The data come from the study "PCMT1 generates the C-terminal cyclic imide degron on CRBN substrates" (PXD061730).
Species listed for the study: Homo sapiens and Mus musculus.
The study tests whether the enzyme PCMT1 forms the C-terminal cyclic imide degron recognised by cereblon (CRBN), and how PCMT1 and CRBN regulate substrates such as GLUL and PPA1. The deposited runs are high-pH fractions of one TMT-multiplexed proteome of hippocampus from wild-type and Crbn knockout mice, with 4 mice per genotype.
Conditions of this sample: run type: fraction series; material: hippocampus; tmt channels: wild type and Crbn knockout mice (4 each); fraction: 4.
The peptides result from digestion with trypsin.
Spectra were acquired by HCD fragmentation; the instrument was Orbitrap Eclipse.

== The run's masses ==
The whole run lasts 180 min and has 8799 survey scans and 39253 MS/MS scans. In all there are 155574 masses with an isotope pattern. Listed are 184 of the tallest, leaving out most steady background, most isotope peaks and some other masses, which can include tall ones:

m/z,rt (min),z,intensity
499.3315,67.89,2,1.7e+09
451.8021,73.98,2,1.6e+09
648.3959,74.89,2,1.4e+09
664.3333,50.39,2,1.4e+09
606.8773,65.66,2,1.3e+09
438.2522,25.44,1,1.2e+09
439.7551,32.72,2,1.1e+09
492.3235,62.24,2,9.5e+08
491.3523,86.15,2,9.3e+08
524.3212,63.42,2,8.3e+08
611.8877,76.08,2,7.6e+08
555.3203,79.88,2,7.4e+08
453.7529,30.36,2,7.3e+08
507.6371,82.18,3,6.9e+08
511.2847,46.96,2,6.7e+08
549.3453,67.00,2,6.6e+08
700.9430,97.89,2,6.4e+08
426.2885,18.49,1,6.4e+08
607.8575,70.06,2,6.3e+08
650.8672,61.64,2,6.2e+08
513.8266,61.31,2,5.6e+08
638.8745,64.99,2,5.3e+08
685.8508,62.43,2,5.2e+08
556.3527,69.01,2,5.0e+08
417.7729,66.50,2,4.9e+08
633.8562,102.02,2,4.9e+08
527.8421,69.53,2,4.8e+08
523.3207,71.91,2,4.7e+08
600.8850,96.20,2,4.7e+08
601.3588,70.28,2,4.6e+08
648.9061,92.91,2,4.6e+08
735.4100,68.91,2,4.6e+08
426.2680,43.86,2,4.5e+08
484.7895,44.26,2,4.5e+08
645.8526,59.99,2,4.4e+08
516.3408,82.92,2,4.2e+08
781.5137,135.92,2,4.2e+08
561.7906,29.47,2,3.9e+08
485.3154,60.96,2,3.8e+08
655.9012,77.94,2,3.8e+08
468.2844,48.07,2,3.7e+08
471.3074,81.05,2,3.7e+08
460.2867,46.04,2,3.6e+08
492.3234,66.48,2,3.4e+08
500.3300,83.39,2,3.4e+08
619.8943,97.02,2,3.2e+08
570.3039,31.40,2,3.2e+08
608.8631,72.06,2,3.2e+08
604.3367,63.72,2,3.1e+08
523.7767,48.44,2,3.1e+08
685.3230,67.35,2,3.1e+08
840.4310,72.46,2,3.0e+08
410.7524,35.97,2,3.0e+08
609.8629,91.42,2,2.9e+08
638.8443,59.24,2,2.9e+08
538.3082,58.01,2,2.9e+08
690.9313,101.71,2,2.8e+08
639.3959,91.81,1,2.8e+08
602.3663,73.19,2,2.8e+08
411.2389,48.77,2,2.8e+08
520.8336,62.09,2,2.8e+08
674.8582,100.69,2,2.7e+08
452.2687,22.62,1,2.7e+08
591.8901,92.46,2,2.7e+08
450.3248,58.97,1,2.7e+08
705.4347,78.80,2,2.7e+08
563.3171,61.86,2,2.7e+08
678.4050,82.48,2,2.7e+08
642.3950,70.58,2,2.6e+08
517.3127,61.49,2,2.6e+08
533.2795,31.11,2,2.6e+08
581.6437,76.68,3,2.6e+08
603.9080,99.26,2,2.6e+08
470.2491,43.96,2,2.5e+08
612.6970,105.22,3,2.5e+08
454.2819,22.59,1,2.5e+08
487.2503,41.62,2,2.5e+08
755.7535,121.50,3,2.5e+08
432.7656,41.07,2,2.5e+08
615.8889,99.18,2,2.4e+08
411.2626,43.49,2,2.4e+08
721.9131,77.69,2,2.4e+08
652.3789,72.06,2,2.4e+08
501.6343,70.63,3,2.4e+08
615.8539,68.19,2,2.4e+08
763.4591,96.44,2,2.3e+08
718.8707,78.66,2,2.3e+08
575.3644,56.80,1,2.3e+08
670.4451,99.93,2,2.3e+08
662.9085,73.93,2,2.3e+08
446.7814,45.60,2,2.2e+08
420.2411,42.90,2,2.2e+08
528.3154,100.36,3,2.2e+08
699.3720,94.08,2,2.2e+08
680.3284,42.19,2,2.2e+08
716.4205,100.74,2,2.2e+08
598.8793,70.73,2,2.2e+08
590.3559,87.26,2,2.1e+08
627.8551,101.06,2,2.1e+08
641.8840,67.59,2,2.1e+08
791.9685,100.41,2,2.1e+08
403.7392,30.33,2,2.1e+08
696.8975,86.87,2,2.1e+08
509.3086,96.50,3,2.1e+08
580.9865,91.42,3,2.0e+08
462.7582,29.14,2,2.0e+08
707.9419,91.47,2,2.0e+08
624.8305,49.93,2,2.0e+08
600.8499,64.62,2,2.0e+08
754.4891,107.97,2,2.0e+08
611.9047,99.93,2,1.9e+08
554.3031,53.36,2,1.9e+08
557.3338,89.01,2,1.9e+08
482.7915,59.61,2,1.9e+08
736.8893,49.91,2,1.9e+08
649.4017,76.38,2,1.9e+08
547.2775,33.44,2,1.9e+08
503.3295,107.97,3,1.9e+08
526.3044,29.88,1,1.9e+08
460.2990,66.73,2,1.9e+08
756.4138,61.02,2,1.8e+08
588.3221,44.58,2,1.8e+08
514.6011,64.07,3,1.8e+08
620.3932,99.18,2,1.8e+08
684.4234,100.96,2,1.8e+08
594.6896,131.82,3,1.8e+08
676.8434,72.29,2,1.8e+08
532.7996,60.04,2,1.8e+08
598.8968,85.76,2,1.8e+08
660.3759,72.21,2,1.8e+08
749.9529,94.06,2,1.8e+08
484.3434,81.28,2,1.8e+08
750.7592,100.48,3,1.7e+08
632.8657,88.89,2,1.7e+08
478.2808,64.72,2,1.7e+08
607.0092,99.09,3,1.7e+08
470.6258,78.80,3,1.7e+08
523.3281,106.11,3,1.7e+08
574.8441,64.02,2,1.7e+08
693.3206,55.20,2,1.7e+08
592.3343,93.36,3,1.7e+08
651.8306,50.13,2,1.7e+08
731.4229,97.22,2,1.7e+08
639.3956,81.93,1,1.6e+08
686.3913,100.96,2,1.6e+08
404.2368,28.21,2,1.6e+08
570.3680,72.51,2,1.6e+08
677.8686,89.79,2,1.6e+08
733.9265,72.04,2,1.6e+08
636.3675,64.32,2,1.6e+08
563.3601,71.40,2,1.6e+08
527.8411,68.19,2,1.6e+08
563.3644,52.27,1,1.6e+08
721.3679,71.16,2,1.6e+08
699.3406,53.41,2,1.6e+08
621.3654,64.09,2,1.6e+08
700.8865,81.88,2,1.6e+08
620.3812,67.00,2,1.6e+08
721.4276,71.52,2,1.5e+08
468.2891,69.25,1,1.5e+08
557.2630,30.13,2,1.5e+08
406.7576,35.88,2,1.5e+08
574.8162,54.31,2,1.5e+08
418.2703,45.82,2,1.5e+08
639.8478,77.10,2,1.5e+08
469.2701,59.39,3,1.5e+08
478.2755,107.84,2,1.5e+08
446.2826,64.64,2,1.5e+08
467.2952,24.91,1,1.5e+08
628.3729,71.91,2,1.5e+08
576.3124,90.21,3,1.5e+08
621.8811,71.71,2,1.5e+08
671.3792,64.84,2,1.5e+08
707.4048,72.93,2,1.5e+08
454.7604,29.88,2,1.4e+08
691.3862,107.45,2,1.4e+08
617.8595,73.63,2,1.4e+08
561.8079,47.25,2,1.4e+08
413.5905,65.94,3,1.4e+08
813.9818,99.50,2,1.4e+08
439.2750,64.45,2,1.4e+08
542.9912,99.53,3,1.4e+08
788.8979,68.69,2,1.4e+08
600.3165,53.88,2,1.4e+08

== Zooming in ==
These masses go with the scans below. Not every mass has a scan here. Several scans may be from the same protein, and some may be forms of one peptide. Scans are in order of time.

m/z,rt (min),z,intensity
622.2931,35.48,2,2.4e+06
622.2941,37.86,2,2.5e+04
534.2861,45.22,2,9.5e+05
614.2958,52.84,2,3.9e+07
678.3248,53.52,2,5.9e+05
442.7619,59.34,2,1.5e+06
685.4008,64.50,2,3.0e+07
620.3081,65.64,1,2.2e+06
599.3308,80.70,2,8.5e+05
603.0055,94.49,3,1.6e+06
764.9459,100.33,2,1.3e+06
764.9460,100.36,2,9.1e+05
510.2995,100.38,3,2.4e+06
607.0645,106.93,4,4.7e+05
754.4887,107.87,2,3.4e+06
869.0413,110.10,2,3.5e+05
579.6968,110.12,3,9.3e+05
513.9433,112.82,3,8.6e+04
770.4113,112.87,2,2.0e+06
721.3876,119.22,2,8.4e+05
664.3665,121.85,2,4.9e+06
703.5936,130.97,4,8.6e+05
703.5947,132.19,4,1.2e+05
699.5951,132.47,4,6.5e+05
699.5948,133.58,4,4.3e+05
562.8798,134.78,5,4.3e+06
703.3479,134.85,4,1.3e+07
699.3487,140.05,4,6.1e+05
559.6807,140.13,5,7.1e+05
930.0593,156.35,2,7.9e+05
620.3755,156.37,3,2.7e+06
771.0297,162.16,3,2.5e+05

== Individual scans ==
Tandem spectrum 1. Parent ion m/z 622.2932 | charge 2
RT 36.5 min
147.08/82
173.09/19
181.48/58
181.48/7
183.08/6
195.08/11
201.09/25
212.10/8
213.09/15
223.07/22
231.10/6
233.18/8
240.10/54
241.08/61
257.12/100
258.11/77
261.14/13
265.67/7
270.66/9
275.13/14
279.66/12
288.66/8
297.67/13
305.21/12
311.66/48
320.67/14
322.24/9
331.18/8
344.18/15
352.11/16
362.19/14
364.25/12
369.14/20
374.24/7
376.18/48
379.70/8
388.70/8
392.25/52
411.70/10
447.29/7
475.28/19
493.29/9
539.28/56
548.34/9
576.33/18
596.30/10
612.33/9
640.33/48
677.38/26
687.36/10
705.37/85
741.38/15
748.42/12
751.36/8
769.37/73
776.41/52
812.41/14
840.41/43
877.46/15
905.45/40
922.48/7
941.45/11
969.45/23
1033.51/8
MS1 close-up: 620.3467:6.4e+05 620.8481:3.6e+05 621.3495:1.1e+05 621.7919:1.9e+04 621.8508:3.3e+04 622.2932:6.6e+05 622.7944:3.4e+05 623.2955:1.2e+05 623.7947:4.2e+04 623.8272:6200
Ions assigned: {"y1 +Q": 147.08, "y2 +Q": 275.13, "b1 +[TMTpro]-S": 392.25, "b2 +M[Oxidation]": 539.28, "b3 +T": 640.33, "b4 +E": 769.37, "b5 +A": 840.41, "b6 +E": 969.45, "y2-H2O": 257.12, "y2-NH3": 258.11, "b2-CH4SO": 475.28, "b3-CH4SO": 576.33, "b4-CH4SO": 705.37, "b4-H2O": 751.36, "b5-CH4SO": 776.41, "b6-CH4SO": 905.45, "b7-CH4SO": 1033.51, "a1": 364.25, "a3": 612.33, "a4": 741.38, "a5": 812.41, "a6": 941.45, "whole tag": 305.21}
Top hit: [TMTpro]-SM[Oxidation]TEAEQQ
ID confidence: 99%

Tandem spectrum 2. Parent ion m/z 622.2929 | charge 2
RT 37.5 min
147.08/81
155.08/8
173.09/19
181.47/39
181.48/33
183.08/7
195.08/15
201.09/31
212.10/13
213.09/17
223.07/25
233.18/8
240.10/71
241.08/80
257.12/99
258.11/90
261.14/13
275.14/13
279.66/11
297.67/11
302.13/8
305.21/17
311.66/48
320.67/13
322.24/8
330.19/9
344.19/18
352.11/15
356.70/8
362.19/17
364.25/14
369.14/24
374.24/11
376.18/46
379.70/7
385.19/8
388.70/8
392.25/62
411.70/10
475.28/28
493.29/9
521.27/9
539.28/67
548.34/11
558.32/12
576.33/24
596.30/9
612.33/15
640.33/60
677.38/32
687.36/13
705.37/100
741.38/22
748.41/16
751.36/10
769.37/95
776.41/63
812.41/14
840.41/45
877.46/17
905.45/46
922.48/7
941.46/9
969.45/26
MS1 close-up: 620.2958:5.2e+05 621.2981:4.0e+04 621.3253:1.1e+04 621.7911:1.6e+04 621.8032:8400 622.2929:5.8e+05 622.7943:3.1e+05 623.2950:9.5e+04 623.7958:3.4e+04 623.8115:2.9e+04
Same precursor as scan 1. The peaks in common include that scan's b1, b2, b3, b4, b5, b6, y1 and y2.
Ions assigned: {"y1 +Q": 147.08, "y2 +Q": 275.14, "b1 +[TMTpro]-S": 392.25, "b2 +M[Oxidation]": 539.28, "b3 +T": 640.33, "b4 +E": 769.37, "b5 +A": 840.41, "b6 +E": 969.45, "y2-H2O": 257.12, "y2-NH3": 258.11, "b2-CH4SO": 475.28, "b2-H2O": 521.27, "b3-CH4SO": 576.33, "b4-CH4SO": 705.37, "b4-H2O": 751.36, "b5-CH4SO": 776.41, "b6-CH4SO": 905.45, "a1": 364.25, "a3": 612.33, "a4": 741.38, "a5": 812.41, "a6": 941.46, "internal-TEA": 302.13, "whole tag": 305.21}
Top hit: [TMTpro]-SM[Oxidation]TEAEQQ
ID confidence: 99%

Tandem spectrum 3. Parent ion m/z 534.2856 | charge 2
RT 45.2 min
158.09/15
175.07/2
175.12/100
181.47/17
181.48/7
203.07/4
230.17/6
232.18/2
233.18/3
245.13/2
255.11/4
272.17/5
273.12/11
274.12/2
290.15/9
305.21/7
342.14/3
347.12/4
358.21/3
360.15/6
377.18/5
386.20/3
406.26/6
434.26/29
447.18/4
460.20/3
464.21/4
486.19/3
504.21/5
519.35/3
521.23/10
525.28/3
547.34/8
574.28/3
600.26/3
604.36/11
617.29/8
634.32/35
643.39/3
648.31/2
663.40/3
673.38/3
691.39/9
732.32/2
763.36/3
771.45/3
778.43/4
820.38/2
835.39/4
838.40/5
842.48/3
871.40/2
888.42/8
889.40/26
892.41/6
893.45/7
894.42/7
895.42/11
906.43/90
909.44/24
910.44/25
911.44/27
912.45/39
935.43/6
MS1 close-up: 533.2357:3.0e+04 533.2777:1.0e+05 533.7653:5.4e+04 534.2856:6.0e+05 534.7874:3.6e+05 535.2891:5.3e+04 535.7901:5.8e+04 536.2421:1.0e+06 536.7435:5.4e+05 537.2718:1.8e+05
Ions assigned: {"y1 +R": 175.12, "y2 +D": 290.15, "y3 +S": 377.18, "y4 +S": 464.21, "y5 +G": 521.23, "y6 +I": 634.32, "b1 +[TMTpro]-E": 434.26, "b2 +I": 547.34, "b3 +G": 604.36, "b4 +S": 691.39, "b5 +S": 778.43, "b6 +D": 893.45, "y1-NH3": 158.09, "y2-NH3": 273.12, "y3-NH3": 360.15, "y4-NH3": 447.18, "y5-NH3": 504.21, "y6-NH3": 617.29, "b4-H2O": 673.38, "a1": 406.26, "a2": 519.35, "a4": 663.40, "p-H2O(2+)": 525.28, "internal-SS": 175.07, "internal-SD": 203.07, "internal-GSSD": 347.12, "whole tag": 305.21}
Top hit: [TMTpro]-EIGSSDR
ID confidence: 99%

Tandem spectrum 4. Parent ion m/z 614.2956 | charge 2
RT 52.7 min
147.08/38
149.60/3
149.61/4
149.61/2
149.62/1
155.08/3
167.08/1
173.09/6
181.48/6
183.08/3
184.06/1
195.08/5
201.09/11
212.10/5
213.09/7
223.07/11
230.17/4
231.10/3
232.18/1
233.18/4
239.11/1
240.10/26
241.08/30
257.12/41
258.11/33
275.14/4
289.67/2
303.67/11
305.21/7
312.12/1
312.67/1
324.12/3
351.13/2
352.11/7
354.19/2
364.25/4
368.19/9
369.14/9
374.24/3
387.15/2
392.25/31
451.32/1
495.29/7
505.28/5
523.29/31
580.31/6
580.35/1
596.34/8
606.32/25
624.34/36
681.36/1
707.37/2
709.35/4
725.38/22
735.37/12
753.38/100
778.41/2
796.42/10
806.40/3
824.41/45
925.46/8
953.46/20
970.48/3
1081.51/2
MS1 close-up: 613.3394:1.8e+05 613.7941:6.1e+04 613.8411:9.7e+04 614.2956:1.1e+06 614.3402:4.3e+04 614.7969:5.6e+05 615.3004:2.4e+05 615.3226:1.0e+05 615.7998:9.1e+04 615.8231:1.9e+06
Against scan 2, this peptide measures about 15.99 Da lighter. Shared peaks include scan 2's b1, y1 and y2. Moved by the same mass: scan 2's b2 to 523.29, b3 to 624.34, b4 to 753.38, b5 to 824.41, b6 to 953.46.
Ions assigned: {"y1 +Q": 147.08, "y2 +Q": 275.14, "b1 +[TMTpro]-S": 392.25, "b2 +M": 523.29, "b3 +T": 624.34, "b4 +E": 753.38, "b5 +A": 824.41, "b6 +E": 953.46, "b7 +Q": 1081.51, "y2-H2O": 257.12, "y2-NH3": 258.11, "y3-NH3": 387.15, "b2-H2O": 505.28, "b3-H2O": 606.32, "b4-H2O": 735.37, "b5-H2O": 806.40, "a1": 364.25, "a2": 495.29, "a3": 596.34, "a4": 725.38, "a5": 796.42, "a6": 925.46, "internal-EA-CO": 173.09, "internal-EA-H2O": 183.08, "internal-EA": 201.09, "internal-TE-H2O": 213.09, "internal-TE": 231.10, "whole tag": 305.21}
Top hit: [TMTpro]-SMTEAEQQ
ID confidence: 99%

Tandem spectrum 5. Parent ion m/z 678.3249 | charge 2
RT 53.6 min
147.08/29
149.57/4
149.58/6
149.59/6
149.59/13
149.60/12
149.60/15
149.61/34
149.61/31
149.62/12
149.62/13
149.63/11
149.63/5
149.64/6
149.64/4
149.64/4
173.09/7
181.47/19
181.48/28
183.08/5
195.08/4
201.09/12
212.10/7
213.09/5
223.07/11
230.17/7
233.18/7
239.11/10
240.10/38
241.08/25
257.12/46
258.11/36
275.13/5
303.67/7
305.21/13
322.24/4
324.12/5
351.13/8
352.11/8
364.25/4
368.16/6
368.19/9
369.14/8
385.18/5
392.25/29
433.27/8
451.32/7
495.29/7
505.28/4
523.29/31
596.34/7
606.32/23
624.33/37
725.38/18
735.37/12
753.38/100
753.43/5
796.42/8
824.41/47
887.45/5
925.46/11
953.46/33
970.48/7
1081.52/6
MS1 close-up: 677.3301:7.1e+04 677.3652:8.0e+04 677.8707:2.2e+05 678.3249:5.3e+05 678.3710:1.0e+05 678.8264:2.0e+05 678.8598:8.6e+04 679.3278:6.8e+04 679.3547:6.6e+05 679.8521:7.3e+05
Compared with scan 4, the neutral mass is about 128.06 Da heavier. Shared peaks include that scan's b2, b3, b4, b5, b6, b7, y1 and y2.
Ions assigned: {"y1 +Q": 147.08, "y2 +Q": 275.13, "b1 +[TMTpro]-S": 392.25, "b2 +M": 523.29, "b3 +T": 624.33, "b4 +E": 753.38, "b5 +A": 824.41, "b6 +E": 953.46, "b7 +Q": 1081.52, "y2-H2O": 257.12, "y2-NH3": 258.11, "y3-H2O": 385.18, "b2-H2O": 505.28, "b3-H2O": 606.32, "b4-H2O": 735.37, "a1": 364.25, "a2": 495.29, "a3": 596.34, "a4": 725.38, "a5": 796.42, "a6": 925.46, "internal-EA-CO": 173.09, "internal-EA-H2O": 183.08, "internal-EA": 201.09, "whole tag": 305.21}
Top hit: [TMTpro]-SMTEAEQQQ
ID confidence: 99%

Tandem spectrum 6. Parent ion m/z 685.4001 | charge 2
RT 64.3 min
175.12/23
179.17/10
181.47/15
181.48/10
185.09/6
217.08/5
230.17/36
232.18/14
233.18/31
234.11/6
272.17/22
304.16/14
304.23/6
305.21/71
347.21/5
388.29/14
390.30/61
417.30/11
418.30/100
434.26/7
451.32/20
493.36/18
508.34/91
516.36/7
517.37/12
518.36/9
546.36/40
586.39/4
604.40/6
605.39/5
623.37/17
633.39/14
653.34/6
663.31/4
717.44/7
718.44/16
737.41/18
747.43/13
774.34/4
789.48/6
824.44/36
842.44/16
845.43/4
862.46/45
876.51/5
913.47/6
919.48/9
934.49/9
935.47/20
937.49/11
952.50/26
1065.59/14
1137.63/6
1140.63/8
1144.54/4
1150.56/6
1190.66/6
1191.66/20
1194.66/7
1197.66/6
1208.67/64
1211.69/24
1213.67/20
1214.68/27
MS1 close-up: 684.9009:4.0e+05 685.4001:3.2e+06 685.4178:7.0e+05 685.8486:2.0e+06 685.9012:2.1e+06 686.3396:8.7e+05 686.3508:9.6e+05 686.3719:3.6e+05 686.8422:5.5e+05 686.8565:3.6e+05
Ions assigned: {"y1 +K[TMTpro]": 451.32, "y2 +G": 508.34, "y3 +D": 623.37, "y4 +N": 737.41, "y5 +S": 824.44, "y6 +Q": 952.50, "b1 +[TMTpro]-I": 418.30, "b2 +Q": 546.36, "b3 +S": 633.39, "b4 +N": 747.43, "b5 +D": 862.46, "b6 +G": 919.48, "y6-H2O": 934.49, "y6-NH3": 935.47, "b5-NH3": 845.43, "a1": 390.30, "a2": 518.36, "a3": 605.39, "whole tag": 305.21}
Top hit: [TMTpro]-IQSNDGK[TMTpro]
ID confidence: 99%

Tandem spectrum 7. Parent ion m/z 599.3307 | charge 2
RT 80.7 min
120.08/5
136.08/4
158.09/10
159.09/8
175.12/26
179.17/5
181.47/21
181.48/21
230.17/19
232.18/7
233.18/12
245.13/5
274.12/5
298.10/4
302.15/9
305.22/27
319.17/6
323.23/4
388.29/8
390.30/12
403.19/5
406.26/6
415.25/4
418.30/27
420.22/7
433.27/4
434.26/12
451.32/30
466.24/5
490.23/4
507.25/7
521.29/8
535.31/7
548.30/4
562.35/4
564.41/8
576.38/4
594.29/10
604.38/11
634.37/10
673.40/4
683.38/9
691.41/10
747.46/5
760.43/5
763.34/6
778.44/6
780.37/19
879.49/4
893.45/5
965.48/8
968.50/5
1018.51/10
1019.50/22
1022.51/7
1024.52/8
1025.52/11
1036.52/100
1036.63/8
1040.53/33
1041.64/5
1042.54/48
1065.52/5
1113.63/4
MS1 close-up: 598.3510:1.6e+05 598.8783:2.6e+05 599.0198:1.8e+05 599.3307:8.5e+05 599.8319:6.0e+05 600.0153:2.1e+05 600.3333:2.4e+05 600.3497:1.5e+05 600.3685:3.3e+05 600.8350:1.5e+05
Ions assigned: {"y1 +R": 175.12, "y3 +GS": 319.17, "y4 +T": 420.22, "y5 +S": 507.25, "y6 +S": 594.29, "y7 +W": 780.37, "b1 +[TMTpro]-L": 418.30, "b2 +W": 604.38, "b3 +S": 691.41, "b4 +S": 778.44, "b5 +T": 879.49, "y1-NH3": 158.09, "y2-NH3": 245.13, "y3-NH3": 302.15, "y4-NH3": 403.19, "y5-NH3": 490.23, "y7-NH3": 763.34, "b3-H2O": 673.40, "b4-H2O": 760.43, "a1": 390.30, "a2": 576.38, "Imm-W": 159.09, "whole tag": 305.22}
Top hit: [TMTpro]-LWSSTGSR
ID confidence: 99%

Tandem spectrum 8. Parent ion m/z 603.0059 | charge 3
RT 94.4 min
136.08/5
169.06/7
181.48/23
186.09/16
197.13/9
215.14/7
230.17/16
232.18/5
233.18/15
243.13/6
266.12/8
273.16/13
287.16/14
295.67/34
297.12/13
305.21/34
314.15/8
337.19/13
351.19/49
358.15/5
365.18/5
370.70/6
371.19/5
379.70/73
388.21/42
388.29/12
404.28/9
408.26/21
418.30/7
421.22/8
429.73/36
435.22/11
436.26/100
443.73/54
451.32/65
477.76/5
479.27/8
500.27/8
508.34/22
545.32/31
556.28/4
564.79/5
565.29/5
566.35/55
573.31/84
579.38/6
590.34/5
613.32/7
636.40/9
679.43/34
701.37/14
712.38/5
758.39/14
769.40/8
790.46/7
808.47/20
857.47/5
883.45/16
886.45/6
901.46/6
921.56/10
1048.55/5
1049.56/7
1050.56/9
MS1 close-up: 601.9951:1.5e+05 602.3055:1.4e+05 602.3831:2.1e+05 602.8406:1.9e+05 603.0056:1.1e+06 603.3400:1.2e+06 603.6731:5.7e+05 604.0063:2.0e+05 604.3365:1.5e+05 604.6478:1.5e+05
Ions assigned: {"y1 +K[TMTpro]": 451.32, "y2 +D": 566.35, "y3 +I": 679.43, "y4 +E": 808.47, "y5 +L": 921.56, "b1 +[TMTpro]-M": 436.26, "b2 +H": 573.31, "b2(2+)": 287.16, "b3 +Q": 701.37, "b3(2+)": 351.19, "b4 +G": 758.39, "b4(2+)": 379.70, "b5 +Q": 886.45, "b5(2+)": 443.73, "b6(2+) +L": 500.27, "b7(2+) +E": 564.79, "y4-H2O": 790.46, "b4-H2O(2+)": 370.70, "b4-NH3(2+)": 371.19, "b5-NH3(2+)": 435.22, "b7-NH3(2+)": 556.28, "a1": 408.26, "a2": 545.32, "internal-QG": 186.09, "internal-LE-CO": 215.14, "internal-LE": 243.13, "internal-HQ": 266.12, "internal-QGQ": 314.15, "whole tag": 305.21, "b7(2+) iso1": 565.29}
Top hit: [TMTpro]-MHQGQLEIDK[TMTpro]
ID confidence: 99%

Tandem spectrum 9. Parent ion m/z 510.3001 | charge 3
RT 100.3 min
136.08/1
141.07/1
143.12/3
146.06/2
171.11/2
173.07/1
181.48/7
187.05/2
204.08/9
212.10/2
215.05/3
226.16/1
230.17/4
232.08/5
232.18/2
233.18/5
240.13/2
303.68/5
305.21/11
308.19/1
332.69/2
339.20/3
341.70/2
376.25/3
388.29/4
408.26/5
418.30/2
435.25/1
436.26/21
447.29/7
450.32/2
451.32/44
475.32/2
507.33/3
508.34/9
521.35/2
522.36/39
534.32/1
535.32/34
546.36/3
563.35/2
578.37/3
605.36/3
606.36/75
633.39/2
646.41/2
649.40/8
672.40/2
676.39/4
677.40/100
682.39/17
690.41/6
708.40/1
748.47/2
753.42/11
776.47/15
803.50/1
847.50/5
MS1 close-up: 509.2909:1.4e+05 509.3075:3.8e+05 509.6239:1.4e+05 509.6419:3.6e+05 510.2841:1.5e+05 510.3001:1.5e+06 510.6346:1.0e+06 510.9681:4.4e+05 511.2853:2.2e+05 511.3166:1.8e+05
Ions assigned: {"y1 +K[TMTpro]": 451.32, "y1(2+)": 226.16, "y2 +A": 522.36, "y3 +C[Carbamidomethyl]": 682.39, "y3(2+)": 341.70, "y4 +A": 753.42, "b1 +[TMTpro]-M": 436.26, "b2 +V": 535.32, "b3 +A": 606.36, "b4 +A": 677.40, "b5 +V": 776.47, "b6 +A": 847.50, "a1": 408.26, "a2": 507.33, "a3": 578.37, "a4": 649.40, "a5": 748.47, "internal-VA-CO": 143.12, "internal-VA": 171.11, "internal-AC[Carbamidomethyl]-CO": 204.08, "internal-AC[Carbamidomethyl]": 232.08, "whole tag": 305.21}
Top hit: [TMTpro]-MVAAVAC[Carbamidomethyl]AK[TMTpro]
ID confidence: 99%

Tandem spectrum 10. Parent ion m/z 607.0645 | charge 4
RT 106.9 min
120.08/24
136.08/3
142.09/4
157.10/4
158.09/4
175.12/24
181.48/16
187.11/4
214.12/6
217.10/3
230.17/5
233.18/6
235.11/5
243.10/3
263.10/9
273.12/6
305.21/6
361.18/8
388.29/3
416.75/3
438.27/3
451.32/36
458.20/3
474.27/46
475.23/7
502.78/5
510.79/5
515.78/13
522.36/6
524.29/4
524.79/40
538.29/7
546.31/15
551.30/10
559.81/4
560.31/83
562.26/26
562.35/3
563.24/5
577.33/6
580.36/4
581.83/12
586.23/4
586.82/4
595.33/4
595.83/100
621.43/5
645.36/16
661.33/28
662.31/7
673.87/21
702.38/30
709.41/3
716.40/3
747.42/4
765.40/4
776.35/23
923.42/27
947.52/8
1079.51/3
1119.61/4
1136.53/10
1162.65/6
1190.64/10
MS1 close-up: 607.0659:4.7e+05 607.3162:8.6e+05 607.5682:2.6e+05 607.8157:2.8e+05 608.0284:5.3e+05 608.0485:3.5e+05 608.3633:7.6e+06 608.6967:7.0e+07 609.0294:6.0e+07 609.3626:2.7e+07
Ions assigned: {"y1 +R": 175.12, "y3 +AD": 361.18, "y4 +N": 475.23, "y5 +S": 562.26, "y6 +V": 661.33, "y7 +D": 776.35, "y8 +F": 923.42, "y10 +GV": 1079.51, "y11 +G": 1136.53, "b6(2+)": 416.75, "b7 +D": 947.52, "b7(2+)": 474.27, "b8(2+) +T": 524.79, "b9 +A": 1119.61, "b9(2+)": 560.31, "b10 +A": 1190.64, "b10(2+)": 595.83, "b11(2+) +V": 645.36, "b12(2+) +G": 673.87, "b13(2+) +G": 702.38, "y1-NH3": 158.09, "y2-NH3": 273.12, "y4-NH3": 458.20, "b5-NH3": 716.40, "b8-H2O(2+)": 515.78, "b9-H2O(2+)": 551.30, "b10-H2O(2+)": 586.82, "a10": 1162.65, "internal-GV": 157.10, "internal-VS": 187.11, "internal-GGV": 214.12, "internal-FD-CO": 235.11, "internal-FD": 263.10, "Imm-F": 120.08, "whole tag": 305.21}
Top hit: [TMTpro]-RGTGGVDTAAVGGVFDVSNADR
ID confidence: 99%

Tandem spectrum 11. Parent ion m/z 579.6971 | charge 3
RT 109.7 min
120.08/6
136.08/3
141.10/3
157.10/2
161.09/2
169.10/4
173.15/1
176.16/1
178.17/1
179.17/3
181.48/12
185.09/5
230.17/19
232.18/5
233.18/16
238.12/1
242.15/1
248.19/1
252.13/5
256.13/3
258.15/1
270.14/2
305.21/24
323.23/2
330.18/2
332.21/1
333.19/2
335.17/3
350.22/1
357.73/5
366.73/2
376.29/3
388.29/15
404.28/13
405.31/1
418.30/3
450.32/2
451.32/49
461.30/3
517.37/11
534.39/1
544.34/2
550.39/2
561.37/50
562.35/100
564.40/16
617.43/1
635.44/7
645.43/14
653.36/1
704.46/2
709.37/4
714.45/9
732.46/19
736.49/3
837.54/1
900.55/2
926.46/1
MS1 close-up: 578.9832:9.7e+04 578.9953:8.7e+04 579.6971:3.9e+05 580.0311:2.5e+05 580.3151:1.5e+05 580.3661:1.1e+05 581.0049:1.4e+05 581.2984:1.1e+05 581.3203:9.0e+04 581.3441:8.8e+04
Ions assigned: {"y1 +K[TMTpro]": 451.32, "y2 +L": 564.40, "y3 +A": 635.44, "y4 +T": 736.49, "y5 +T": 837.54, "b1 +[TMTpro]-V": 404.28, "b2 +L": 517.37, "b3 +Q": 645.43, "b4 +S": 732.46, "b6 +PA": 900.55, "b4-H2O": 714.45, "a1": 376.29, "a3": 617.43, "a4": 704.46, "internal-SPA-H2O": 238.12, "internal-PAT-H2O": 252.13, "internal-SPA": 256.13, "internal-PAT": 270.14, "whole tag": 305.21}
Top hit: [TMTpro]-VLQSPATTALK[TMTpro]
ID confidence: 99%

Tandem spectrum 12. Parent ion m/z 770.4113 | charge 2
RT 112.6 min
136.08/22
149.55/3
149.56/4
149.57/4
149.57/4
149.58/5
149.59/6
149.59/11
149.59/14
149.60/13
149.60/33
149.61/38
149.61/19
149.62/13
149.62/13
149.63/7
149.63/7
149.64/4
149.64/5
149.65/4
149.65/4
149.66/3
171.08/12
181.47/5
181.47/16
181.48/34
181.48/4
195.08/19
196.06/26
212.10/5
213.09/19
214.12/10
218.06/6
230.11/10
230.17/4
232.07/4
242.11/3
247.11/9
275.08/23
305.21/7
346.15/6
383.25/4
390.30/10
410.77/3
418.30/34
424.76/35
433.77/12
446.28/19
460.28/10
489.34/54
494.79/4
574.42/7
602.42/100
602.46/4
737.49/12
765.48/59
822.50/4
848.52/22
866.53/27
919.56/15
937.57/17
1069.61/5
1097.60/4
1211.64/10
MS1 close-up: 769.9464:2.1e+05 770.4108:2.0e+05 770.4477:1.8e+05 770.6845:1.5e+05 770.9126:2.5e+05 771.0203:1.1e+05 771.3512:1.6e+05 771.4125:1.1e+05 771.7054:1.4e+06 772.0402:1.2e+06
Ions assigned: {"y2 +NP": 230.11, "b1 +[TMTpro]-L": 418.30, "b2 +A": 489.34, "b3 +L": 602.42, "b4 +Y": 765.48, "b5 +T": 866.53, "b6 +A": 937.57, "b7 +C[Carbamidomethyl]": 1097.60, "b9 +GG": 1211.64, "y2-H2O": 212.10, "y2-NH3": 213.09, "b5-H2O": 848.52, "b6-H2O": 919.56, "a1": 390.30, "a3": 574.42, "a4": 737.49, "a7": 1069.61, "internal-VN": 214.12, "internal-C[Carbamidomethyl]G": 218.06, "internal-AC[Carbamidomethyl]": 232.07, "internal-C[Carbamidomethyl]GG": 275.08, "Imm-Y": 136.08, "whole tag": 305.21}
Top hit: [TMTpro]-LALYTAC[Carbamidomethyl]GGVNP
ID confidence: 99%

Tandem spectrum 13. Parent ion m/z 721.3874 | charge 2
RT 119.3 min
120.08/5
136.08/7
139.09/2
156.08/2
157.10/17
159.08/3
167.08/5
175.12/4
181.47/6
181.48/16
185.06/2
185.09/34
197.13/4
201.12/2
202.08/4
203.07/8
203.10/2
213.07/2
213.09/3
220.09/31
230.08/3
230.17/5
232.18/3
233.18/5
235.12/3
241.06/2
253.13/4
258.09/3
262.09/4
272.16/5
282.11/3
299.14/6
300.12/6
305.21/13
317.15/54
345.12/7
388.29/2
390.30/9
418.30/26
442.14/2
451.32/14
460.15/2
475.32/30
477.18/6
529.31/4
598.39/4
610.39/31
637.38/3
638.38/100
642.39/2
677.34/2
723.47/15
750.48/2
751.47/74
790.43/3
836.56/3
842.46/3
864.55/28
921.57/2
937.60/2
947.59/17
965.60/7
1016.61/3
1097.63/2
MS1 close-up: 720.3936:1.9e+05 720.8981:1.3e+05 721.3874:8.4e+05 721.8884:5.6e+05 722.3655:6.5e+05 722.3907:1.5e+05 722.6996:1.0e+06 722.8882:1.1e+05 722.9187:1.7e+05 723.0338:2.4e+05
Ions assigned: {"y2 +SN": 220.09, "y3 +P": 317.15, "y4 +C[Carbamidomethyl]": 477.18, "b1 +[TMTpro]-L": 418.30, "b2 +G": 475.32, "b3 +Y": 638.38, "b4 +I": 751.47, "b5 +L": 864.55, "b6 +T": 965.60, "y2-H2O": 202.08, "y2-NH3": 203.07, "y3-H2O": 299.14, "y3-NH3": 300.12, "y4-NH3": 460.15, "b6-H2O": 947.59, "a1": 390.30, "a3": 610.39, "a4": 723.47, "a5": 836.56, "a6": 937.60, "internal-PS-CO": 157.10, "internal-PS-H2O": 167.08, "internal-PS": 185.09, "internal-C[Carbamidomethyl]P": 258.09, "internal-TC[Carbamidomethyl]": 262.09, "internal-C[Carbamidomethyl]PS": 345.12, "Imm-Y": 136.08, "whole tag": 305.21}
Top hit: [TMTpro]-LGYILTC[Carbamidomethyl]PSN
ID confidence: 99%

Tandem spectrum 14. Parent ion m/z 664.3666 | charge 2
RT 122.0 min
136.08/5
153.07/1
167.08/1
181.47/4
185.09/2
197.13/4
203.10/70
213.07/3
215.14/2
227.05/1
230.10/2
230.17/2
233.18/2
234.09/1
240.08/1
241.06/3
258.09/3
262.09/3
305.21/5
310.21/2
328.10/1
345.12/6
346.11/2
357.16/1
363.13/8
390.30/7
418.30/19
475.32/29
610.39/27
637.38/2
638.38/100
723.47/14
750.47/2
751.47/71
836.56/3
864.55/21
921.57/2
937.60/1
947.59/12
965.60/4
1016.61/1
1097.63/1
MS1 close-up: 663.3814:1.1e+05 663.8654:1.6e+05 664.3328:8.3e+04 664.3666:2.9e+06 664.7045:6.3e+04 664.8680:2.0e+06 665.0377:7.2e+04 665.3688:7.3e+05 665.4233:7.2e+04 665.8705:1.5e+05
Relative to scan 13, the neutral mass is about 114.04 Da lighter. Recurring here: scan 13's b1, b2, b3, b4, b5 and b6. Moved by the same mass: that scan's y3 to 203.10 (y2 here), y4 to 363.13 (y3 here).
Ions assigned: {"y2 +PS": 203.10, "y3 +C[Carbamidomethyl]": 363.13, "b1 +[TMTpro]-L": 418.30, "b2 +G": 475.32, "b3 +Y": 638.38, "b4 +I": 751.47, "b5 +L": 864.55, "b6 +T": 965.60, "y2-H2O": 185.09, "y3-H2O": 345.12, "b6-H2O": 947.59, "a1": 390.30, "a3": 610.39, "a4": 723.47, "a5": 836.56, "a6": 937.60, "internal-LT-H2O": 197.13, "internal-LT": 215.14, "internal-C[Carbamidomethyl]P-CO": 230.10, "internal-TC[Carbamidomethyl]-CO": 234.09, "internal-C[Carbamidomethyl]P": 258.09, "internal-TC[Carbamidomethyl]": 262.09, "Imm-Y": 136.08, "whole tag": 305.21}
Top hit: [TMTpro]-LGYILTC[Carbamidomethyl]PS
ID confidence: 99%

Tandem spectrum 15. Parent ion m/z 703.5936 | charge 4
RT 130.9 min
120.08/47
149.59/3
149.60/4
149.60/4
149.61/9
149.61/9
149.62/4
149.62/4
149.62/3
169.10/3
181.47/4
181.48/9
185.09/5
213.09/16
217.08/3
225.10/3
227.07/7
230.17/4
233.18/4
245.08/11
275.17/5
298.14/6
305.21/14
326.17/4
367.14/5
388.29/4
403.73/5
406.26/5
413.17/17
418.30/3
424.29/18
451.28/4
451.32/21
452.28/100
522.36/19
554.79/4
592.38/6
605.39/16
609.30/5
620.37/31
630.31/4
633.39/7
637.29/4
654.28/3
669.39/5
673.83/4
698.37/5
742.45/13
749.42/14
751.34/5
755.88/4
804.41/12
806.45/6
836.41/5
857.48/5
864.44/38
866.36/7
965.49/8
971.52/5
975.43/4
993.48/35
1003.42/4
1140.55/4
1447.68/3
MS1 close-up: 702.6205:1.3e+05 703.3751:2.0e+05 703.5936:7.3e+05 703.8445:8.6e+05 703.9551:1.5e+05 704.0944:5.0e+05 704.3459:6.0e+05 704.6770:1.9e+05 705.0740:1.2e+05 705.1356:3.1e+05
Ions assigned: {"y1 +K[TMTpro]": 451.32, "y2 +A": 522.36, "y3 +M[Oxidation]": 669.39, "y4 +H": 806.45, "y4(2+)": 403.73, "y8(2+)": 630.31, "y9(2+) +S": 673.83, "y12(2+) +PDL": 836.41, "b1 +[TMTpro]-F": 452.28, "b3 +PA": 620.37, "b4 +E": 749.42, "b5 +D": 864.44, "b6 +E": 993.48, "b7 +F": 1140.55, "y3-CH4SO": 605.39, "y4-CH4SO": 742.45, "y5-CH4SO": 857.48, "y6-CH4SO": 971.52, "y12-CH4SO(2+)": 804.41, "a1": 424.29, "a3": 592.38, "a6": 965.49, "internal-PA": 169.10, "internal-PD-CO": 185.09, "internal-PD": 213.09, "internal-ED-CO": 217.08, "internal-SH": 225.10, "internal-ED-H2O": 227.07, "internal-ED": 245.08, "internal-PAE": 298.14, "internal-PDL": 326.17, "internal-HNN[Deamidated]": 367.14, "internal-PAED": 413.17, "internal-PDLSSH": 637.29, "Imm-F": 120.08, "whole tag": 305.21}
Top hit: [TMTpro]-FPAEDEFPDLSSHNN[Deamidated]HM[Oxidation]AK[TMTpro]
ID confidence: 55%
Also possible: [TMTpro]-FPAEDEFPDLSSHN[Deamidated]NHM[Oxidation]AK[TMTpro] [40%]
The doubt is over which residue is modified.

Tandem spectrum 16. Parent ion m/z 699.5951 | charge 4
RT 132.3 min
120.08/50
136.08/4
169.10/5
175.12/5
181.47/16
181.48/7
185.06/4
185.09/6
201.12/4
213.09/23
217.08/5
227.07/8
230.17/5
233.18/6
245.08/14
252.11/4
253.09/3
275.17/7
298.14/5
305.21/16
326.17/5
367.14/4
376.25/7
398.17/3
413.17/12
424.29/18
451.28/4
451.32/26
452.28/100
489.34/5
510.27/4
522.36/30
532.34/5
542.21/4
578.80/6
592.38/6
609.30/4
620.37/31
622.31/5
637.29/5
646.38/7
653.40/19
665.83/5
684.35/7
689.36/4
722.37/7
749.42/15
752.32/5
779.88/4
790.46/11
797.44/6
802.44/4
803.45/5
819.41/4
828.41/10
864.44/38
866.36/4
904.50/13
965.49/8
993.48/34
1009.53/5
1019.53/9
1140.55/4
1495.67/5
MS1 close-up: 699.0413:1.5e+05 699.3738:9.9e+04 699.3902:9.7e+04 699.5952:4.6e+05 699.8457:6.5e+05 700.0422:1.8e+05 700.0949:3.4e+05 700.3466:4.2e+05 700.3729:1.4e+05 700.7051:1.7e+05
Ions assigned: {"y1 +K[TMTpro]": 451.32, "y2 +A": 522.36, "y3 +M": 653.40, "y4 +H": 790.46, "y5 +N": 904.50, "y6 +N[Deamidated]": 1019.53, "y6(2+)": 510.27, "y7(2+) +H": 578.80, "y8(2+) +S": 622.31, "y9(2+) +S": 665.83, "y10(2+) +L": 722.37, "y11(2+) +D": 779.88, "y12(2+) +P": 828.41, "b1 +[TMTpro]-F": 452.28, "b3 +PA": 620.37, "b4 +E": 749.42, "b5 +D": 864.44, "b6 +E": 993.48, "b7 +F": 1140.55, "y12-H2O(2+)": 819.41, "a1": 424.29, "a3": 592.38, "a6": 965.49, "internal-PA": 169.10, "internal-PD-CO": 185.09, "internal-LS": 201.12, "internal-PD": 213.09, "internal-ED-CO": 217.08, "internal-ED-H2O": 227.07, "internal-ED": 245.08, "internal-NH": 252.11, "internal-HN[Deamidated]": 253.09, "internal-PAE": 298.14, "internal-PDL": 326.17, "internal-HN[Deamidated]N": 367.14, "internal-PAED": 413.17, "internal-PAEDE": 542.21, "internal-PDLSSH": 637.29, "Imm-F": 120.08, "whole tag": 305.21}
Top hit: [TMTpro]-FPAEDEFPDLSSHN[Deamidated]NHMAK[TMTpro]
ID confidence: 95%

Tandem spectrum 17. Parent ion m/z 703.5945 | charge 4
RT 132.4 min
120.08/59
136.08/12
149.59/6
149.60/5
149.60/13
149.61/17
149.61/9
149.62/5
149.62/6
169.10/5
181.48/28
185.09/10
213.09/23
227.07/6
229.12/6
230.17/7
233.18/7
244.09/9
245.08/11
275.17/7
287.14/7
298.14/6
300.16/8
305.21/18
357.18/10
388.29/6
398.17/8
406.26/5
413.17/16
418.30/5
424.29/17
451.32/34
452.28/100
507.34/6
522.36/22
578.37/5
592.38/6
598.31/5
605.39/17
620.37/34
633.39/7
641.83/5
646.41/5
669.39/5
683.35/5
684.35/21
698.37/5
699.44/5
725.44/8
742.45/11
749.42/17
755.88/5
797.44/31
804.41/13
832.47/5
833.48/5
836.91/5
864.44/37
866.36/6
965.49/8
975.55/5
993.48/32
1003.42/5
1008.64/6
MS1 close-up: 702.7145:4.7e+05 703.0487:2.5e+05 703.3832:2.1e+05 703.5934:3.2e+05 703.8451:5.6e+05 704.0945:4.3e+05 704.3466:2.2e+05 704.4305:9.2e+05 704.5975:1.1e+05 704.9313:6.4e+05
Ions assigned: {"y1 +K[TMTpro]": 451.32, "y2 +A": 522.36, "y3 +M[Oxidation]": 669.39, "b1 +[TMTpro]-F": 452.28, "b3 +PA": 620.37, "b4 +E": 749.42, "b5 +D": 864.44, "b6 +E": 993.48, "y3-CH4SO": 605.39, "y4-CH4SO": 742.45, "a1": 424.29, "a3": 592.38, "a6": 965.49, "internal-PA": 169.10, "internal-PD-CO": 185.09, "internal-PD": 213.09, "internal-ED-H2O": 227.07, "internal-DL": 229.12, "internal-ED": 245.08, "internal-PAE": 298.14, "internal-PAED": 413.17, "Imm-F": 120.08, "whole tag": 305.21}
Top hit: [TMTpro]-FPAEDEFPDLSSHN[Deamidated]NHM[Oxidation]AK[TMTpro]
ID confidence: 45%
Also possible: [TMTpro]-FPAEDEFPDLSSHNN[Deamidated]HM[Oxidation]AK[TMTpro] [35%]; something unlisted [20%]
The doubt is over which residue is modified.

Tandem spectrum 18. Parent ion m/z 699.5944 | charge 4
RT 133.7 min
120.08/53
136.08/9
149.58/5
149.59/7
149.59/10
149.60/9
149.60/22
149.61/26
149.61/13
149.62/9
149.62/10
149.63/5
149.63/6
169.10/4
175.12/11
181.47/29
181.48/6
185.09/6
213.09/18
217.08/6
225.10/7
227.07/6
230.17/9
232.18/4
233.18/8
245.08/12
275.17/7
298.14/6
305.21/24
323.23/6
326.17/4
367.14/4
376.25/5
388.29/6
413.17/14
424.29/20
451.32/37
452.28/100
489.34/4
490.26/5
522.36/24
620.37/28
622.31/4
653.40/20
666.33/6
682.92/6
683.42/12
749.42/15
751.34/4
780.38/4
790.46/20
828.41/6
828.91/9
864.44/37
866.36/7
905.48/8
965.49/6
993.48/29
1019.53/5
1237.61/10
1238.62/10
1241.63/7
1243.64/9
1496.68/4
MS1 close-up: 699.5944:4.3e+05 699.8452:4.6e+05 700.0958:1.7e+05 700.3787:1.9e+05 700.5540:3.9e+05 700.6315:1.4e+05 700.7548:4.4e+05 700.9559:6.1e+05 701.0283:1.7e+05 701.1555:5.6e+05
The same precursor as scan 16. A modification may sit on another residue here, which would move the fragments between the two sites. Shared peaks include scan 16's b6, y1, y2, y3, y4, y6, y8(2+) and y12(2+).
Ions assigned: {"y1 +K[TMTpro]": 451.32, "y2 +A": 522.36, "y3 +M": 653.40, "y4 +H": 790.46, "y5 +N[Deamidated]": 905.48, "y6 +N": 1019.53, "y8(2+) +SH": 622.31, "y12(2+)": 828.41, "b1 +[TMTpro]-F": 452.28, "b3 +PA": 620.37, "b4 +E": 749.42, "b5 +D": 864.44, "b6 +E": 993.48, "b8 +FP": 1237.61, "a1": 424.29, "a6": 965.49, "internal-PA": 169.10, "internal-PD-CO": 185.09, "internal-PD": 213.09, "internal-ED-CO": 217.08, "internal-SH": 225.10, "internal-ED-H2O": 227.07, "internal-ED": 245.08, "internal-PAE": 298.14, "internal-PDL": 326.17, "internal-HNN[Deamidated]": 367.14, "internal-PAED": 413.17, "Imm-F": 120.08, "whole tag": 305.21, "y12(2+) iso1": 828.91, "b8 iso1": 1238.62}
Top hit: [TMTpro]-FPAEDEFPDLSSHNN[Deamidated]HMAK[TMTpro]
ID confidence: 95%

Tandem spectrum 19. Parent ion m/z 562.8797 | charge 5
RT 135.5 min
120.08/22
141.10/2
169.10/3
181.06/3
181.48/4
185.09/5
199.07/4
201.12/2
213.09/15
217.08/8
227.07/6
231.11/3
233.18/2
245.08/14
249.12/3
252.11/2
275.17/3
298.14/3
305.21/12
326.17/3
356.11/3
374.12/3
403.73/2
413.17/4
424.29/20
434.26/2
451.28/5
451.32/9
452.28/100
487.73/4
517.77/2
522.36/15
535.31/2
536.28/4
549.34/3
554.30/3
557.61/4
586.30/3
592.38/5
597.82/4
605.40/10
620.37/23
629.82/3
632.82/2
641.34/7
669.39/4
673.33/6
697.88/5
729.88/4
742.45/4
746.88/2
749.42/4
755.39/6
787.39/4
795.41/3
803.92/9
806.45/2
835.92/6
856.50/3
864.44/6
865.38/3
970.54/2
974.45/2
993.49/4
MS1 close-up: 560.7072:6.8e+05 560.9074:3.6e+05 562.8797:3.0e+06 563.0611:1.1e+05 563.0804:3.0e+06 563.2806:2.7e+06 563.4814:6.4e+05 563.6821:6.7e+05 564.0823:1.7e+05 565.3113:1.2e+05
Relative to scan 16, the neutral mass is about 15.01 Da heavier. Recurring here: scan 16's b1, b3, b4, b5, b6, y1 and y2. Moved by the same mass, divided by the ion's charge: that scan's y6(2+) to 517.77, y7(2+) to 586.30, y8(2+) to 629.82, y9(2+) to 673.33, y10(2+) to 729.88.
Ions assigned: {"y1 +K[TMTpro]": 451.32, "y2 +A": 522.36, "y3 +M[Oxidation]": 669.39, "y4 +H": 806.45, "y4(2+)": 403.73, "y6(2+) +NN": 517.77, "y7(2+) +H": 586.30, "y8(2+) +S": 629.82, "y9(2+) +S": 673.33, "y10(2+) +L": 729.88, "y11(2+) +D": 787.39, "y12(2+) +P": 835.92, "y12(3+)": 557.61, "b1 +[TMTpro]-F": 452.28, "b2 +P": 549.34, "b3 +A": 620.37, "b4 +E": 749.42, "b5 +D": 864.44, "b6 +E": 993.49, "y3-CH4SO": 605.40, "y4-CH4SO": 742.45, "y5-CH4SO": 856.50, "y6-CH4SO": 970.54, "y7-CH4SO(2+)": 554.30, "y8-CH4SO(2+)": 597.82, "y9-CH4SO(2+)": 641.34, "y10-CH4SO(2+)": 697.88, "y11-CH4SO(2+)": 755.39, "y12-CH4SO(2+)": 803.92, "a1": 424.29, "a3": 592.38, "internal-PA-CO": 141.10, "internal-PA": 169.10, "internal-PD-CO": 185.09, "internal-LS": 201.12, "internal-PD": 213.09, "internal-ED-CO": 217.08, "internal-ED-H2O": 227.07, "internal-ED": 245.08, "internal-HN": 252.11, "internal-PAE": 298.14, "internal-PDL": 326.17, "internal-EDE-H2O": 356.11, "internal-EDE": 374.12, "internal-PAED": 413.17, "Imm-F": 120.08, "whole tag": 305.21}
Top hit: [TMTpro]-FPAEDEFPDLSSHNNHM[Oxidation]AK[TMTpro]
ID confidence: 99%

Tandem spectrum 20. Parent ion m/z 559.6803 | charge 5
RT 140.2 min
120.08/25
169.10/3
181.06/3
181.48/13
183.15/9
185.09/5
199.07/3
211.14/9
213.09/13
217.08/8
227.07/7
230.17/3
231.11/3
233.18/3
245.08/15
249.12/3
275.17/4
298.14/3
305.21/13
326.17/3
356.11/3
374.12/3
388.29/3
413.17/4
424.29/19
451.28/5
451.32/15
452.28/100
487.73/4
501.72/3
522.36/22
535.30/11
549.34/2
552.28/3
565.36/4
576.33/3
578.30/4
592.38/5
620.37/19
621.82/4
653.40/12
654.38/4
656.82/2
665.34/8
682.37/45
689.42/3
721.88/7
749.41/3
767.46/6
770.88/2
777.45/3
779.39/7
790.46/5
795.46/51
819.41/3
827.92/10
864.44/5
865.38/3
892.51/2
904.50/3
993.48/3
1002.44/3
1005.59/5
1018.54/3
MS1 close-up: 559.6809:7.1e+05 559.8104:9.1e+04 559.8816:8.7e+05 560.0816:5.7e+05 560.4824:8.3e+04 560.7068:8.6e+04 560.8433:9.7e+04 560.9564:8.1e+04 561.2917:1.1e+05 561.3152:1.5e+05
Against scan 18, the neutral mass is about 0.98 Da lighter. The peaks in common include scan 18's b3, b4, b5, b6, y1, y2, y3 and y4. Shifted by that mass, divided by the ion's charge: scan 18's y5 to 904.50, y6 to 1018.54, y8(2+) to 621.82, y12(2+) to 827.92.
Ions assigned: {"y1 +K[TMTpro]": 451.32, "y2 +A": 522.36, "y3 +M": 653.40, "y4 +H": 790.46, "y5 +N": 904.50, "y6 +N": 1018.54, "y7(2+) +H": 578.30, "y8(2+) +S": 621.82, "y9(2+) +S": 665.34, "y10(2+) +L": 721.88, "y11(2+) +D": 779.39, "y12(2+) +P": 827.92, "y12(3+)": 552.28, "b1 +[TMTpro]-F": 452.28, "b2 +P": 549.34, "b3 +A": 620.37, "b4 +E": 749.41, "b5 +D": 864.44, "b6 +E": 993.48, "y9-NH3(2+)": 656.82, "y11-NH3(2+)": 770.88, "y12-NH3(2+)": 819.41, "a1": 424.29, "a3": 592.38, "internal-PA": 169.10, "internal-PD-CO": 185.09, "internal-PD": 213.09, "internal-ED-CO": 217.08, "internal-ED-H2O": 227.07, "internal-ED": 245.08, "internal-PAE": 298.14, "internal-PDL": 326.17, "internal-EDE-H2O": 356.11, "internal-EDE": 374.12, "internal-PAED": 413.17, "Imm-F": 120.08, "whole tag": 305.21}
Top hit: [TMTpro]-FPAEDEFPDLSSHNNHMAK[TMTpro]
ID confidence: 99%

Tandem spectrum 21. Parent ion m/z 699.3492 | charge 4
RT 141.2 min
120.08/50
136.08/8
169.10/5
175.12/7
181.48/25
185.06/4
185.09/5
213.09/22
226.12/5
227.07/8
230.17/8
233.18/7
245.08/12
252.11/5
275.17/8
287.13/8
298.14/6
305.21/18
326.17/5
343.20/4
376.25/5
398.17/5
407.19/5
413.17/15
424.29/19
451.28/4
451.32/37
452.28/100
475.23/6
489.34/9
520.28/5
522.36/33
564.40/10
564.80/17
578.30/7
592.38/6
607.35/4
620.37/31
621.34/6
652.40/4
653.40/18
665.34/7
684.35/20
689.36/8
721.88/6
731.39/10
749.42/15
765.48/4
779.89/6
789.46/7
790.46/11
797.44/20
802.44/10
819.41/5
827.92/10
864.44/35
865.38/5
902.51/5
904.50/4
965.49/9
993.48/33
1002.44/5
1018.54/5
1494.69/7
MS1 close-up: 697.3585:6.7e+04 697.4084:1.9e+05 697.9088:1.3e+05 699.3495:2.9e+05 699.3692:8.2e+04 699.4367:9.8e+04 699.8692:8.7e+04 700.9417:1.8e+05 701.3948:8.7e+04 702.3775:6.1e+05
The same neutral mass as scan 20, in a different charge state. Recurring here: scan 20's y3, y4, y5, y6, y7(2+), y9(2+), y10(2+) and y12(2+).
Ions assigned: {"y1 +K[TMTpro]": 451.32, "y2 +A": 522.36, "y3 +M": 653.40, "y4 +H": 790.46, "y5 +N": 904.50, "y6 +N": 1018.54, "y7(2+) +H": 578.30, "y9(2+) +SS": 665.34, "y10(2+) +L": 721.88, "y12(2+) +PD": 827.92, "b1 +[TMTpro]-F": 452.28, "b3 +PA": 620.37, "b4 +E": 749.42, "b5 +D": 864.44, "b6 +E": 993.48, "y12-NH3(2+)": 819.41, "a1": 424.29, "a3": 592.38, "a6": 965.49, "internal-PA": 169.10, "internal-PD-CO": 185.09, "internal-PD": 213.09, "internal-ED-H2O": 227.07, "internal-ED": 245.08, "internal-HN": 252.11, "internal-PAE": 298.14, "internal-PDL": 326.17, "internal-PAED": 413.17, "Imm-F": 120.08, "whole tag": 305.21}
Top hit: [TMTpro]-FPAEDEFPDLSSHNNHMAK[TMTpro]
ID confidence: 99%

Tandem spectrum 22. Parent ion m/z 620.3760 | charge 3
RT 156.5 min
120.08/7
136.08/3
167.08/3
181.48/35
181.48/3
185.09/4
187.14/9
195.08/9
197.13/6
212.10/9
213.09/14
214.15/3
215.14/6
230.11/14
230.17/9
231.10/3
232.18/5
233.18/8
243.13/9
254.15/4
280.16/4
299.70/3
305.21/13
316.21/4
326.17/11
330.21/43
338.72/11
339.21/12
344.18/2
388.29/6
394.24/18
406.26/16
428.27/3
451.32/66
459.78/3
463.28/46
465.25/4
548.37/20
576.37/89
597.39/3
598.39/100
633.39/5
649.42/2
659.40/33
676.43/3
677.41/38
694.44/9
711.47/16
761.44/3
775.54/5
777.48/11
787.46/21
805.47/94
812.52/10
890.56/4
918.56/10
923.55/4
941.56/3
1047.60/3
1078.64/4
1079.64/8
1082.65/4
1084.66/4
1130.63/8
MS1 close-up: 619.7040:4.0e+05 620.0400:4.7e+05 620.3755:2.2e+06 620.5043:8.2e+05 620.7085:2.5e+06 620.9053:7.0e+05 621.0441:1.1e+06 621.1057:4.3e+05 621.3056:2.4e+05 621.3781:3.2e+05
Ions assigned: {"y1 +K[TMTpro]": 451.32, "y2 +F": 598.39, "y2(2+)": 299.70, "y3 +L": 711.47, "y4 +T": 812.52, "y5 +E": 941.56, "b1 +[TMTpro]-T": 406.26, "b2 +G": 463.28, "b3 +L": 576.37, "b4 +T": 677.41, "b5 +Q": 805.47, "b6 +I": 918.56, "b7 +E": 1047.60, "y3-NH3": 694.44, "y5-H2O": 923.55, "b4-H2O": 659.40, "b5-H2O": 787.46, "b8-H2O": 1130.63, "a3": 548.37, "a4": 649.42, "a5": 777.48, "a6": 890.56, "internal-LT-CO": 187.14, "internal-LT-H2O": 197.13, "internal-TQ-H2O": 212.10, "internal-ET-H2O": 213.09, "internal-LT": 215.14, "internal-TQ": 230.11, "internal-ET": 231.10, "internal-IE": 243.13, "internal-IET-H2O": 326.17, "internal-IET": 344.18, "Imm-F": 120.08, "whole tag": 305.21}
Top hit: [TMTpro]-TGLTQIETLFK[TMTpro]
ID confidence: 99%

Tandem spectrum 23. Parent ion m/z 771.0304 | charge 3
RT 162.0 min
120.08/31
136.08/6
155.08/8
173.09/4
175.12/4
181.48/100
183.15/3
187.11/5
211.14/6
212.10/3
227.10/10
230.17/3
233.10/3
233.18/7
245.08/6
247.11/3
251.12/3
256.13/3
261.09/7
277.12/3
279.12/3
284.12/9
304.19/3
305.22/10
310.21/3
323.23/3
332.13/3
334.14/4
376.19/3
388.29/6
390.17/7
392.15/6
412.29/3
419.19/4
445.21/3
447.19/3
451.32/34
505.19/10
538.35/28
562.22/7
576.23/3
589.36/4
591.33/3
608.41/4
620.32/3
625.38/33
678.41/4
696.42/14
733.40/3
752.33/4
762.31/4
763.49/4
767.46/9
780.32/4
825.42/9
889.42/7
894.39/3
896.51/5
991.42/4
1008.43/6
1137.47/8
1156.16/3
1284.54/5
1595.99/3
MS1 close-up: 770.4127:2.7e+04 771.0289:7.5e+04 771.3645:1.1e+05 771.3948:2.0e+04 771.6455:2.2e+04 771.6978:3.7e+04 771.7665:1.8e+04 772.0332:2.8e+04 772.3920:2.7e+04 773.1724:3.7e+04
Ions assigned: {"y1 +K[TMTpro]": 451.32, "y2 +S": 538.35, "y3 +S": 625.38, "y4 +A": 696.42, "y5 +A": 767.46, "y6 +E": 896.51, "b2 +GP": 155.08, "b3 +E": 284.12, "b4 +Y": 447.19, "b5 +D": 562.22, "b7 +AF": 780.32, "b9 +LD": 1008.43, "b10 +E": 1137.47, "b11 +F": 1284.54, "y3-H2O(2+)": 304.19, "y4-H2O": 678.41, "b7-H2O": 762.31, "a3": 256.13, "a4": 419.19, "a7": 752.33, "internal-PE": 227.10, "internal-ME-CO": 233.10, "internal-DE": 245.08, "internal-FM-CO": 251.12, "internal-ME": 261.09, "internal-EF": 277.12, "internal-FM": 279.12, "internal-MEA": 332.13, "internal-DAF": 334.14, "internal-FLD": 376.19, "internal-PEY": 390.17, "internal-DEF": 392.15, "internal-PEYD": 505.19, "internal-PEYDA": 576.23, "Imm-F": 120.08, "Imm-Y": 136.08, "whole tag": 305.22}
Top hit: GPEYDAFLDEFMEAASSK[TMTpro]
ID confidence: 99%

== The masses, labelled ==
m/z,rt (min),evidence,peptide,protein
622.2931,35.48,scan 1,[TMTpro]-SM[Oxidation]TEAEQQ,Ckb
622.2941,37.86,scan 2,[TMTpro]-SM[Oxidation]TEAEQQ,Ckb
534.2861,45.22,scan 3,[TMTpro]-EIGSSDR,Pnpt1
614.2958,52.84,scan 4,[TMTpro]-SMTEAEQQ,Ckb
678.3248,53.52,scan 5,[TMTpro]-SMTEAEQQQ,Ckb
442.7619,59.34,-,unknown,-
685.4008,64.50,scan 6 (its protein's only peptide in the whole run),[TMTpro]-IQSNDGK[TMTpro],Golm2 (rests on one peptide)
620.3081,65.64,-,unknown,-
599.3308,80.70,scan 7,[TMTpro]-LWSSTGSR,Pnpt1
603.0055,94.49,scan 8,[TMTpro]-MHQGQLEIDK[TMTpro],Tamm41
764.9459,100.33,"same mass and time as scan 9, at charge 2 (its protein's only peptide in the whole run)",[TMTpro]-MVAAVAC[Carbamidomethyl]AK[TMTpro],Mccc2 (rests on one peptide)
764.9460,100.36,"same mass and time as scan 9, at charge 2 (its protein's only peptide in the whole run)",[TMTpro]-MVAAVAC[Carbamidomethyl]AK[TMTpro],Mccc2 (rests on one peptide)
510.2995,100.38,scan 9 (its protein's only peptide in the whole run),[TMTpro]-MVAAVAC[Carbamidomethyl]AK[TMTpro],Mccc2 (rests on one peptide)
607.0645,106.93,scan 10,[TMTpro]-RGTGGVDTAAVGGVFDVSNADR,Ckb
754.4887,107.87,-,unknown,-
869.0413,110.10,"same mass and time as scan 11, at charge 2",[TMTpro]-VLQSPATTALK[TMTpro],Pnpt1
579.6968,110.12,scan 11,[TMTpro]-VLQSPATTALK[TMTpro],Pnpt1
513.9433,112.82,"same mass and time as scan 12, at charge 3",[TMTpro]-LALYTAC[Carbamidomethyl]GGVNP,Me1 (or a close relative)
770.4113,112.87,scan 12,[TMTpro]-LALYTAC[Carbamidomethyl]GGVNP,Me1 (or a close relative)
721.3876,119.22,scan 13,[TMTpro]-LGYILTC[Carbamidomethyl]PSN,Ckb (or a close relative)
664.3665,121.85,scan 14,[TMTpro]-LGYILTC[Carbamidomethyl]PS,Ckb (or a close relative)
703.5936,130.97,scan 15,[TMTpro]-FPAEDEFPDLSSHNN[Deamidated]HM[Oxidation]AK[TMTpro] (site uncertain),Ckb
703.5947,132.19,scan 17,[TMTpro]-FPAEDEFPDLSSHN[Deamidated]NHM[Oxidation]AK[TMTpro] (only a guess),"Ckb, if the peptide is right"
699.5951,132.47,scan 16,[TMTpro]-FPAEDEFPDLSSHN[Deamidated]NHMAK[TMTpro],Ckb
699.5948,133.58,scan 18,[TMTpro]-FPAEDEFPDLSSHNN[Deamidated]HMAK[TMTpro],Ckb
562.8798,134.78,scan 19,[TMTpro]-FPAEDEFPDLSSHNNHM[Oxidation]AK[TMTpro],Ckb
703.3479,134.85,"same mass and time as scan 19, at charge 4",[TMTpro]-FPAEDEFPDLSSHNNHM[Oxidation]AK[TMTpro],Ckb
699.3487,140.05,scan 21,[TMTpro]-FPAEDEFPDLSSHNNHMAK[TMTpro],Ckb
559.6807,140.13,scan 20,[TMTpro]-FPAEDEFPDLSSHNNHMAK[TMTpro],Ckb
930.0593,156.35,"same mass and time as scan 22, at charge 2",[TMTpro]-TGLTQIETLFK[TMTpro],Ckb
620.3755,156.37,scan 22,[TMTpro]-TGLTQIETLFK[TMTpro],Ckb
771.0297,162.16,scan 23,GPEYDAFLDEFMEAASSK[TMTpro],Me1

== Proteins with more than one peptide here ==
- Scans 1, 2, 4, 5, 10, 13, 14, 15, 16, 18, 19, 20, 21 and 22: 7 peptides of Creatine kinase B-type (Ckb, Q04447). These scans cover residues 14-32, 178-186, 255-265, 277-286 and 320-341 of its 381 residues. 2 of the peptides could also come from a close relative. Scan 17 may belong here too.
- Scans 3, 7 and 11: 3 peptides of Polyribonucleotide nucleotidyltransferase 1, mitochondrial (Pnpt1, Q8K1R3). These scans cover residues 38-45, 120-126 and 751-761 of its 783 residues.
- Scans 12 and 23: 2 peptides of NADP-dependent malic enzyme (Me1, P06801). These scans cover residues 174-185 and 218-235 of its 572 residues. 1 of the peptides could also come from a close relative.